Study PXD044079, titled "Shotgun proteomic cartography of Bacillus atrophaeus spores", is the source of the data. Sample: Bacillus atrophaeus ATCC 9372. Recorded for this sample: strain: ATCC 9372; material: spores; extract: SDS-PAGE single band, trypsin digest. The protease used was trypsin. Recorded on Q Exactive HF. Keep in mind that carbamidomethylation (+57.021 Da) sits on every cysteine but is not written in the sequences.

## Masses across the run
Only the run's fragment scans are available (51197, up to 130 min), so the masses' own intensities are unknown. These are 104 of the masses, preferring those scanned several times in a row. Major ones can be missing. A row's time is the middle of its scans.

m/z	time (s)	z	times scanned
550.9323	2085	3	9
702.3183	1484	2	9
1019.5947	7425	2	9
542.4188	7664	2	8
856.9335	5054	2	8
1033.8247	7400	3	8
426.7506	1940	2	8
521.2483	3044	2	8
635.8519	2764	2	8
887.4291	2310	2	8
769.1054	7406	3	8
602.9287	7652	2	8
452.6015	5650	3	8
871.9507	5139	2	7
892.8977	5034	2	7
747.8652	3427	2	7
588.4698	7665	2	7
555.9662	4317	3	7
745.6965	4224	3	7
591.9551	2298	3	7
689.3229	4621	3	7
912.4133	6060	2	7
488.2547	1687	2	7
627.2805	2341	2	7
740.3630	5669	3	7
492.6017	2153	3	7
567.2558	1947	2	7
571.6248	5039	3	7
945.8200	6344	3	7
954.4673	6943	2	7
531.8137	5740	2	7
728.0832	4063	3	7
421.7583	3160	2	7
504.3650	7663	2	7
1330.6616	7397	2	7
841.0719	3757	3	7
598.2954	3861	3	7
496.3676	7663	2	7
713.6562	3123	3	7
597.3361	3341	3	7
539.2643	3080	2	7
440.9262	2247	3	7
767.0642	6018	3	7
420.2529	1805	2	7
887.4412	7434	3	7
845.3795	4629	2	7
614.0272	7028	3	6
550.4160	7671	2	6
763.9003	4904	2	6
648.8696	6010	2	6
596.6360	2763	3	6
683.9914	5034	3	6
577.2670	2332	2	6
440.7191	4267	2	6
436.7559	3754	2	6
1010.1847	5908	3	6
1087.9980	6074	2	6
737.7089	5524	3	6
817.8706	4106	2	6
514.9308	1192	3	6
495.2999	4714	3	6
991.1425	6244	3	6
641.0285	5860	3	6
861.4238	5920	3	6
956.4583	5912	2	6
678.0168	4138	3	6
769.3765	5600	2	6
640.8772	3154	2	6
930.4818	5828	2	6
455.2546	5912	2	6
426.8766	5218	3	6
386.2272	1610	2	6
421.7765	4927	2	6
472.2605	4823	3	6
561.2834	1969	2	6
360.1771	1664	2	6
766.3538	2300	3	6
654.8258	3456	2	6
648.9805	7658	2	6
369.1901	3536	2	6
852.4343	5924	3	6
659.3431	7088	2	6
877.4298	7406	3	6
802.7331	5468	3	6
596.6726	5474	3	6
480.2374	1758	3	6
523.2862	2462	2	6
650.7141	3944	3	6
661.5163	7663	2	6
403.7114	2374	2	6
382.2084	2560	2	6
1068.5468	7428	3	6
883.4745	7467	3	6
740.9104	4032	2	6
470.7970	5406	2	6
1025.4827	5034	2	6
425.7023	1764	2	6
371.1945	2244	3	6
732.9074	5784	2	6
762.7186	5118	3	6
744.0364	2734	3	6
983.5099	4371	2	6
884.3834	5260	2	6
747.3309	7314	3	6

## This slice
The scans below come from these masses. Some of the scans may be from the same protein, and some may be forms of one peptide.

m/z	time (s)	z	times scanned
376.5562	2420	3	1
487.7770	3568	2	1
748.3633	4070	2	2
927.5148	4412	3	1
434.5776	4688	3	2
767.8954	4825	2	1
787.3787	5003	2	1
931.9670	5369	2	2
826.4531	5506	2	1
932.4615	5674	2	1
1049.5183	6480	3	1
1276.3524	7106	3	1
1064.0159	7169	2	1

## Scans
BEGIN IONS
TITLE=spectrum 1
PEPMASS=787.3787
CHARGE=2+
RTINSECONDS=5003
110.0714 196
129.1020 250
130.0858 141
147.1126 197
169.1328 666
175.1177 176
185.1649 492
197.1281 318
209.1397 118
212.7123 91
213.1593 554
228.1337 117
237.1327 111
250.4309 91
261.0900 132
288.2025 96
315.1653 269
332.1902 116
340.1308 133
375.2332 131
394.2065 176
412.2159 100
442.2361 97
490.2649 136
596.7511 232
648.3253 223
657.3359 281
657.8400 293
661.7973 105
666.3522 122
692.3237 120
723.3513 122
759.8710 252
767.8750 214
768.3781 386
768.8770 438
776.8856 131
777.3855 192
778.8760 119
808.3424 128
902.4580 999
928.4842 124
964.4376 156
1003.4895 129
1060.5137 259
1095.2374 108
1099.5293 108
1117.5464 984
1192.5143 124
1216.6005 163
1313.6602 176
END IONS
Sequences that fit: {"EMPVGGTPISDDLSR": "high, 99%"}
Peak labels:
y8	902.4580
y11	1117.5464
y13²⁺ M+1	657.8400
y13²⁺	657.3359
int(VGGT)	315.1653
y10	1060.5137
y13-H2O²⁺	648.3253
y7-H2O²⁺	394.2065
y13	1313.6602
y1	175.1177
y12	1216.6005
y4	490.2649
b3-H2O	340.1308
b2	261.0900
y3	375.2332
y9	1003.4895
y6	692.3237
precursor-NH3²⁺	778.8760
y11-H2O	1099.5293
int(PVGGT)	412.2159

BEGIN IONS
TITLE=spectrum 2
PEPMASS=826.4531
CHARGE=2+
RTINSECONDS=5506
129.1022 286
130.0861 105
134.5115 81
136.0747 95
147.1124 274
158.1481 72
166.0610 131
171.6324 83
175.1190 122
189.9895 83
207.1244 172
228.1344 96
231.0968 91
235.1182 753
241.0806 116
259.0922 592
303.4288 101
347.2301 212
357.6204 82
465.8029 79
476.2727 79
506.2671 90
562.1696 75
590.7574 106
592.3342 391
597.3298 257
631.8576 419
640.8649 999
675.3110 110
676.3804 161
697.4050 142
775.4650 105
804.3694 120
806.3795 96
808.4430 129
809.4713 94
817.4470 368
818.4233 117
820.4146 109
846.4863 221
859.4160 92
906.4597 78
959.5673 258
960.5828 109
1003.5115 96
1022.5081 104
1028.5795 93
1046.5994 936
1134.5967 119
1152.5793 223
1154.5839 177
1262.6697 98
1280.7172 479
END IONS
Sequences that fit: {"EEIPHSIAVSIESIK": "high, 99%"}
Peak labels:
y12²⁺	640.8649
y10	1046.5994
int(PH)	235.1182
b2	259.0922
y12	1280.7172
y12-H2O²⁺	631.8576
y11²⁺	592.3342
precursor-H2O²⁺	817.4470
y1-H2O	129.1022
y1	147.1124
y9	959.5673
y8	846.4863
y3	347.2301
int(PH-CO)	207.1244
y6	676.3804
y13²⁺	697.4050
b2-H2O	241.0806
b6-H2O	675.3110
y7	775.4650
y1-NH3	130.0861
y10-H2O	1028.5795
b8-H2O	859.4160
a2	231.0968
int(PHSIA)	506.2671
y4	476.2727

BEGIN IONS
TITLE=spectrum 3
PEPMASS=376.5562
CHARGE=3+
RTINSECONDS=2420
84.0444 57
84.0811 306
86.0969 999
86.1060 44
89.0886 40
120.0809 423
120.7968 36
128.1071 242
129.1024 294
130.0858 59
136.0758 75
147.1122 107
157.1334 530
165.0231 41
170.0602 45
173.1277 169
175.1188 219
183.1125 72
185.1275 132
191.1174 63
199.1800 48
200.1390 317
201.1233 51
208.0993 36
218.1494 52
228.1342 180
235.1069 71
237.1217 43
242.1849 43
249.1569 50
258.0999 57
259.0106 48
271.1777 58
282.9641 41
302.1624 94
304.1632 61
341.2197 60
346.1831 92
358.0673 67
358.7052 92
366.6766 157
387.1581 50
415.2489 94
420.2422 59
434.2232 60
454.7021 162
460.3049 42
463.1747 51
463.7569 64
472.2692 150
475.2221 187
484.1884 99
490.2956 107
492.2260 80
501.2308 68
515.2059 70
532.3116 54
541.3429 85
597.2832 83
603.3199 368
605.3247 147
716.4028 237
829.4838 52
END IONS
Sequences that fit: {"ALNLIKENGR": "high, 99%"}
Peak labels:
imm. L/I	86.0969
a2	157.1334
y5	603.3199
int(LN-CO)	200.1390
imm. K-NH3	84.0811
y6	716.4028
y1	175.1188
y4	475.2221
int(LN)	228.1342
y8²⁺	472.2692
b2	185.1275
y7²⁺	415.2489
y5²⁺	302.1624
y3	346.1831
y6²⁺	358.7052
y8-NH3²⁺	463.7569
int(LNL)	341.2197
a3	271.1777
imm. E-H2O	84.0444
y7	829.4838
int(IK)	242.1849

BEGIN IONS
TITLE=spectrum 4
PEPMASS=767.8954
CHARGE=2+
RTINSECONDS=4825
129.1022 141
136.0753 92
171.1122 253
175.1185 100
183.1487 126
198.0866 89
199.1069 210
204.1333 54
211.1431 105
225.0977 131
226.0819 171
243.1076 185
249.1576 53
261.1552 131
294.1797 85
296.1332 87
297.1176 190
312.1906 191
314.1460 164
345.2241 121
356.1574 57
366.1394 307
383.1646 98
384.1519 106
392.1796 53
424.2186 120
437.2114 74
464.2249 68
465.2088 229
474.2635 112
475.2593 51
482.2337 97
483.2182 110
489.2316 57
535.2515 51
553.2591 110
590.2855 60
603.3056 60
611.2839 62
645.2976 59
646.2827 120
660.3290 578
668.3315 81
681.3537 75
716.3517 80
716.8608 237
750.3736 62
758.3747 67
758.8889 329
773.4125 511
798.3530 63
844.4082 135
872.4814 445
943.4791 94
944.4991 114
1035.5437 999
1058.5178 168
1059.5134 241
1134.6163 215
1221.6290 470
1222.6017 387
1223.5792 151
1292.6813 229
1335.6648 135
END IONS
Sequences that fit: {"QNASVYVIGEEGIR": "high, 99%"}
Peak labels:
y9	1035.5437
y6	660.3290
y7	773.4125
y8	872.4814
precursor-H2O²⁺	758.8889
int(IG)	171.1122
y12	1292.6813
y10	1134.6163
b3-NH3	297.1176
b2	243.1076
b2-NH3	226.0819
b3	314.1460
b2-H2O	225.0977
y3	345.2241
b6-NH3	646.2827
y4	474.2635
b5-NH3	483.2182
b4-NH3	384.1519
y1	175.1185
b4-H2O	383.1646
b5-H2O	482.2337
imm. Y	136.0753
b3-H2O	296.1332
y5	603.3056
b6-H2O	645.2976
Probably mixed in: TPLYDVYKEYGGK, 2+, precursor 766.89. Ions: b2 199.1069, y2 204.1333, y3 261.1552, b3 312.1906, y4 424.2186, y5 553.2591, y6 681.3537, y8 943.4791, y9 1058.5178

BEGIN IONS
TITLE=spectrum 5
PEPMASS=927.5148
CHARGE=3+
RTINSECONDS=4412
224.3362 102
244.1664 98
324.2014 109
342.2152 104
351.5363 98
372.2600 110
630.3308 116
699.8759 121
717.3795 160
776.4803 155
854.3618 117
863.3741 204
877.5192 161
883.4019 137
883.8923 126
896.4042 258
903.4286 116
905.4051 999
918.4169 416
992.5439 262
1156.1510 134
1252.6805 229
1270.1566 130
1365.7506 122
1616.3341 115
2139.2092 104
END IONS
Sequences that fit: {"NKVQGVLTTGTSQTIFIDTPGIHKPK": "fairly high, 90%"}
Peak labels:
y9	992.5439
y11	1252.6805
y8	877.5192
y7	776.4803
y22²⁺	1156.1510
b14-NH3²⁺	699.8759
y3	372.2600
b3-H2O	324.2014
b3	342.2152
y2	244.1664

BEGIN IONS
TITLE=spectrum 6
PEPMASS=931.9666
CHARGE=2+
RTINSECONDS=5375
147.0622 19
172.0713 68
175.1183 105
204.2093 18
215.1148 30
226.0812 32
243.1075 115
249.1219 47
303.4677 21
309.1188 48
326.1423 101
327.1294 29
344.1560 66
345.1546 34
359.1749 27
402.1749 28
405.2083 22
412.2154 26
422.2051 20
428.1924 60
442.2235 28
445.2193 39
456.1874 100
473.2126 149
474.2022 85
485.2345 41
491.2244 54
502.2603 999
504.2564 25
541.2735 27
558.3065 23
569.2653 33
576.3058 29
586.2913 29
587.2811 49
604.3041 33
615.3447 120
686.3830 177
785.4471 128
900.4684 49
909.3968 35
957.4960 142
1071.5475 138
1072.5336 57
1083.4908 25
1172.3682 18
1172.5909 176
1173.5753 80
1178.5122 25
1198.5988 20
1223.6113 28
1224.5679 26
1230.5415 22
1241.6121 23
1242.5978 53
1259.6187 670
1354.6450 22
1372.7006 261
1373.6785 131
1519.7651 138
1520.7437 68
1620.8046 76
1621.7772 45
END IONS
Sequences that fit: {"NGATFISTNGDVAIPTER": "high, 99%"}
Peak labels:
y4	502.2603
y12	1259.6187
y13	1372.7006
y6	686.3830
y11	1172.5909
b5-H2O	473.2126
y9	957.4960
y14	1519.7651
y10	1071.5475
y7	785.4471
y5	615.3447
b3	243.1075
y1	175.1183
b4-H2O	326.1423
b5-NH3	474.2022
y15	1620.8046
b2	172.0713
b4	344.1560
b5	491.2244
y12-NH3	1242.5978
b6-NH3	587.2811
y8	900.4684
int(TF)	249.1219
y4-NH3	485.2345
b6	604.3041
b3-NH3	226.0812
a3	215.1148
b6-H2O	586.2913
b4-NH3	327.1294
y12-H2O	1241.6121
y3	405.2083

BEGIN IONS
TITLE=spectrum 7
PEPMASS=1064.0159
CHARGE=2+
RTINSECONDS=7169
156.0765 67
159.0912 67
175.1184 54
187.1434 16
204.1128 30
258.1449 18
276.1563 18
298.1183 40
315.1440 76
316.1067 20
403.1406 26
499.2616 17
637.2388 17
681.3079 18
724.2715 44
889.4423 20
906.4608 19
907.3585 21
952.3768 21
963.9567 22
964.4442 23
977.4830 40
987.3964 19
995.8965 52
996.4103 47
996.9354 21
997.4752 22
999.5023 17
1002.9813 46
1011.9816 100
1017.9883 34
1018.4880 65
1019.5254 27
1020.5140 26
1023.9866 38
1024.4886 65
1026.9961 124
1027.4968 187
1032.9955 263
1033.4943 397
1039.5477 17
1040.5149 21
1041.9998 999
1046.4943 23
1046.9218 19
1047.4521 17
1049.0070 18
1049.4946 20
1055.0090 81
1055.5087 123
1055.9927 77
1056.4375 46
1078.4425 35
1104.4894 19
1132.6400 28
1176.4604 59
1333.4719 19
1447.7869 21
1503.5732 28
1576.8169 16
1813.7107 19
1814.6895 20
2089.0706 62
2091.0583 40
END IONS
Sequences that fit: unassigned

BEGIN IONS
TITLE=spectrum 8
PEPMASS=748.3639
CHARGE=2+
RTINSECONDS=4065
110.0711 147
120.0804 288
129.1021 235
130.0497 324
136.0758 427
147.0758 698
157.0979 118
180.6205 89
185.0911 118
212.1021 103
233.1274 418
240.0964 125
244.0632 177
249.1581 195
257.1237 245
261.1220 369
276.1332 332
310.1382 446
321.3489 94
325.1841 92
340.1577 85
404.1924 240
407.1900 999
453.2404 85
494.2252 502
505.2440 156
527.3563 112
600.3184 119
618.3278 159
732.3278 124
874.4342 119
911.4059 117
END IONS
Sequences that fit: {"FQQTLQQQSPYQ": "high, 99%"}
Peak labels:
y3	407.1900
y1	147.0758
y4	494.2252
y2	310.1382
imm. Y	136.0758
int(PY-CO)	233.1274
int(PY)	261.1220
b2	276.1332
y1-NH3	130.0497
imm. F	120.0804
int(QQ)	257.1237
b3	404.1924
b5	618.3278
b4	505.2440
y6-H2O	732.3278
b5-H2O	600.3184
b7	874.4342
int(SP)	185.0911
int(SP-CO)	157.0979

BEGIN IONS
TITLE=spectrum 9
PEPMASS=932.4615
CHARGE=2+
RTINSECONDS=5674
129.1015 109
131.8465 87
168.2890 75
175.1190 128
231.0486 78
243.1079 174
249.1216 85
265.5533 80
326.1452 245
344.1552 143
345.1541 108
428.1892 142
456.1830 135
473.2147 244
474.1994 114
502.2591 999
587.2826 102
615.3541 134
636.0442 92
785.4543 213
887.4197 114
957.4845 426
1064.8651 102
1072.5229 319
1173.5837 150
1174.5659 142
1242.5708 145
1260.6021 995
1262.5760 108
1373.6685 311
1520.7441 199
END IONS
Against scan 6, the neutral mass is about 0.99 Da heavier. The peaks in common include that scan's b3, b4, y1, y4, y5, y7 and y9. Moved by the same mass: scan 6's y10 to 1072.5229, y11 to 1173.5837, y12 to 1260.6021, y13 to 1373.6685, y14 to 1520.7441.
Sequences that fit: {"NGATFISTN[+0.9840]GDVAIPTER": "high, 99%"}
Peak labels:
y4	502.2591
y12	1260.6021
y9	957.4845
y10	1072.5229
y13	1373.6685
b4-H2O	326.1452
b5-H2O	473.2147
y7	785.4543
y14	1520.7441
b3	243.1079
y11	1173.5837
b4	344.1552
y5	615.3541
y1	175.1190
b5-NH3	474.1994
y11²⁺	587.2826
int(TF)	249.1216

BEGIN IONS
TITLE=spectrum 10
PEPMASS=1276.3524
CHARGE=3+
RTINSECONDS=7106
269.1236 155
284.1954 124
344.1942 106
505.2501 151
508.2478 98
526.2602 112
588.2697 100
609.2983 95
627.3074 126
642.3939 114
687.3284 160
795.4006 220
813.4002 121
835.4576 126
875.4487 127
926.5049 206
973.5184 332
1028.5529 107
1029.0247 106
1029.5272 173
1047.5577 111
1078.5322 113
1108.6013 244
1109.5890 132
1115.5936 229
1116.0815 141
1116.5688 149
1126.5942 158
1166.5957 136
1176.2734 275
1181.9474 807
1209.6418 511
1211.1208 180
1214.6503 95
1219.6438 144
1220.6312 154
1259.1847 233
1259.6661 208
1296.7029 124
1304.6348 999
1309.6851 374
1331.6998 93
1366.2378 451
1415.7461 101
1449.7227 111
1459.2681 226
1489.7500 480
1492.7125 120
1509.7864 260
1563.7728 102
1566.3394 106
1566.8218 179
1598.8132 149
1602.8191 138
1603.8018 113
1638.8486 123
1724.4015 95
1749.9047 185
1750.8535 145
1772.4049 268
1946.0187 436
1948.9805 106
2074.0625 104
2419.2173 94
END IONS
Sequences that fit: {"GLLPGNGSLTSVLTVSTGVQPVFIGKPESIIMEQAMR": "high, 99%"}
Peak labels:
y11	1304.6348
y34³⁺	1181.9474
y22²⁺	1209.6418
y13	1489.7500
y25²⁺	1366.2378
y17	1946.0187
y24²⁺	1309.6851
y17²⁺	973.5184
y34²⁺	1772.4049
y28²⁺	1509.7864
y23²⁺	1259.1847
y20²⁺	1115.5936
y27²⁺	1459.2681
y15	1749.9047
y18-NH3²⁺ M+1	1029.5272
int(PGN)	269.1236
y4	505.2501
y35³⁺	1219.6438
y14	1602.8191
y15²⁺	875.4487
b3	284.1954
int(PVFIGK)	642.3939
y9	1078.5322
int(PGNGSL)	526.2602
y18-H2O²⁺	1028.5529
int(PVF)	344.1942
y29²⁺	1566.3394
y18-NH3²⁺	1029.0247
y18	2074.0625
y26²⁺	1415.7461

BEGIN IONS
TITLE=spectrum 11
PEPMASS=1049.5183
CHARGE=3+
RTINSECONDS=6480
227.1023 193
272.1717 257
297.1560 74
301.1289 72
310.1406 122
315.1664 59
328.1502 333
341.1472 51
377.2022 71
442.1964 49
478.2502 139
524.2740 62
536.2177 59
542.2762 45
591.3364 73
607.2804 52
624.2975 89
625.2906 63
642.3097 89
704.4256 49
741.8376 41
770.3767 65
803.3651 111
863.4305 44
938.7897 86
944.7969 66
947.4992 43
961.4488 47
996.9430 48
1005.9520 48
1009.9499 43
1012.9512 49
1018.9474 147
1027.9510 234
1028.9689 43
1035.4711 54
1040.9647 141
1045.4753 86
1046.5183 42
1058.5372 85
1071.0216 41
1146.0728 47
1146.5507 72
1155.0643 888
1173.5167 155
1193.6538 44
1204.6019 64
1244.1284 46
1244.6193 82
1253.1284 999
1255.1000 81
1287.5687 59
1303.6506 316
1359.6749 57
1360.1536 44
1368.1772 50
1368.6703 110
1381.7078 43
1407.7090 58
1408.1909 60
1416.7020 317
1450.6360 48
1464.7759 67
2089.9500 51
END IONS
Sequences that fit: {"ISNPETPVPATSQMNDRDFVNELLTTEK": "high, 99%"}
Peak labels:
y22²⁺	1253.1284
y20²⁺	1155.0643
int(PET)	328.1502
y25²⁺	1416.7020
y23²⁺	1303.6506
int(PE)	227.1023
y4	478.2502
int(PET-H2O)	310.1406
y24²⁺ M+1	1368.6703
b6-H2O	624.2975
b6	642.3097
y22-NH3²⁺	1244.6193
b3-H2O	297.1560
y5	591.3364
y20-NH3²⁺	1146.5507
y3	377.2022
y12	1464.7759
y25³⁺	944.7969
y21²⁺	1204.6019
b6-NH3	625.2906
int(PETPV)	524.2740
y25-NH3²⁺	1408.1909
b3	315.1664
y25-H2O²⁺	1407.7090
y24-NH3²⁺	1359.6749
int(NPE)	341.1472
y24²⁺	1368.1772
int(NPET)	442.1964
y6	704.4256
y20-H2O²⁺	1146.0728
y22-H2O²⁺	1244.1284
y10	1193.6538
y8	947.4992
y18²⁺	1071.0216

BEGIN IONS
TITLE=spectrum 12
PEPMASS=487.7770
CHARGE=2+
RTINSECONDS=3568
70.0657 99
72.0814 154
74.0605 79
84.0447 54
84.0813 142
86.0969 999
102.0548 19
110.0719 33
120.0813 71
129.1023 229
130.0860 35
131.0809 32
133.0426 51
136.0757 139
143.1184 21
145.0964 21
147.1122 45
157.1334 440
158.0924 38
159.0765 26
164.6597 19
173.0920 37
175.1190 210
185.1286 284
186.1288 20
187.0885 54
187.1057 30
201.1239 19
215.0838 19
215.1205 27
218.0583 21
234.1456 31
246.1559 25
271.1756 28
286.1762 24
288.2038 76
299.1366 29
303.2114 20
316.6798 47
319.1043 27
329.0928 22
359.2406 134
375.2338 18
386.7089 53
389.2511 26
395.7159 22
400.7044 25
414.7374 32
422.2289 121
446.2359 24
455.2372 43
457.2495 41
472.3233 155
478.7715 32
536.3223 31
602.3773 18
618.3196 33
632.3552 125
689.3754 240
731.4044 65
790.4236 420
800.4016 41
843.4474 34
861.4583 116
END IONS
Sequences that fit: {"LATGCLAIR": "high, 99%"}
Peak labels:
imm. L/I	86.0969
a2	157.1334
y7	790.4236
b2	185.1286
y6	689.3754
y1	175.1190
y4	472.3233
y3	359.2406
y5	632.3552
y8-H2O²⁺	422.2289
y8	861.4583
imm. T	74.0605
y2	288.2038
y7-H2O²⁺	386.7089
imm. C(cam)	133.0426
y5²⁺	316.6798
y1-NH3	158.0924
int(AT)	173.0920
y8-H2O	843.4474
int(TG-CO)	131.0809
precursor-H2O²⁺	478.7715
y2-NH3	271.1756
int(TGC)	319.1043
int(TG)	159.0765
b3	286.1762
y7²⁺	395.7159
int(AT-CO)	145.0964
int(GC)	218.0583

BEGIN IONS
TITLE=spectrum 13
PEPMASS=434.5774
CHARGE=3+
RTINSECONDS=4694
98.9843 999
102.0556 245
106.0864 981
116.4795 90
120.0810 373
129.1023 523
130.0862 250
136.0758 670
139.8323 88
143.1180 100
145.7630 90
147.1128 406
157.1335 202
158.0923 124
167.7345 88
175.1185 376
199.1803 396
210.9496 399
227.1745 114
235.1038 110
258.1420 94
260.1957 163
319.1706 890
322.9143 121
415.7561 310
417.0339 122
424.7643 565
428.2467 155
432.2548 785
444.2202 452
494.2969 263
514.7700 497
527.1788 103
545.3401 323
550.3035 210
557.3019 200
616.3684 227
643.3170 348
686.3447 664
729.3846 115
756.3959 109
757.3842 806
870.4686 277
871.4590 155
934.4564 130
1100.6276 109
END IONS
Sequences that fit: {"ARTDIEALLGSR": "high, 99%"}
Peak labels:
y3	319.1706
b7	757.3842
y4	432.2548
b6	686.3447
b4	444.2202
y1	175.1185
y5	545.3401
b8	870.4686
imm. E	102.0556
y6	616.3684
b5	557.3019
y1-NH3	158.0923
a7	729.3846
int(LGS)	258.1420

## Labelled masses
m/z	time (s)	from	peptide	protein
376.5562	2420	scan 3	ALNLIKENGR	YaaQ (A0ABM5M3J2)
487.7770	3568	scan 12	LATGCLAIR	Acid sugar phosphatase (A0ABM5M0N2)
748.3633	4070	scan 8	FQQTLQQQSPYQ	Spore coat protein (A0ABN3ZF25)
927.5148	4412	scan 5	NKVQGVLTTGTSQTIFIDTPGIHKPK	era
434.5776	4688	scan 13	ARTDIEALLGSR	era
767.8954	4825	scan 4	QNASVYVIGEEGIR	Acid sugar phosphatase (A0ABM5M0N2)
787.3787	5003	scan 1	EMPVGGTPISDDLSR	Germination protein gerM (A0ABM5LZQ8)
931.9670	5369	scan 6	NGATFISTNGDVAIPTER	Acid sugar phosphatase (A0ABM5M0N2)
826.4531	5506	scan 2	EEIPHSIAVSIESIK	era
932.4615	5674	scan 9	NGATFISTN[+0.9840]GDVAIPTER	Acid sugar phosphatase (A0ABM5M0N2)
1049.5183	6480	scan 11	ISNPETPVPATSQMNDRDFVNELLTTEK	Spore coat protein (A0ABN3ZF25)
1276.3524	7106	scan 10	GLLPGNGSLTSVLTVSTGVQPVFIGKPESIIMEQAMR	Acid sugar phosphatase (A0ABM5M0N2)
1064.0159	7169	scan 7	no label	-

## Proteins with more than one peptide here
- Scans 2, 5 and 13: 3 peptides of GTPase Era (era, A0ABM5LYY4). These scans cover residues 45-70, 207-221 and 260-271 of its 301 residues.
- Scans 4, 6, 9, 10 and 12: 4 peptides of Acid sugar phosphatase (BATR1942_13970, A0ABM5M0N2). These scans cover residues 85-98 and 129-192 of its 256 residues.
- Scans 8 and 11: 2 peptides of Spore coat protein (BATR1942_14360, A0ABN3ZF25). These scans cover residues 9-36 and 99-110 of its 110 residues.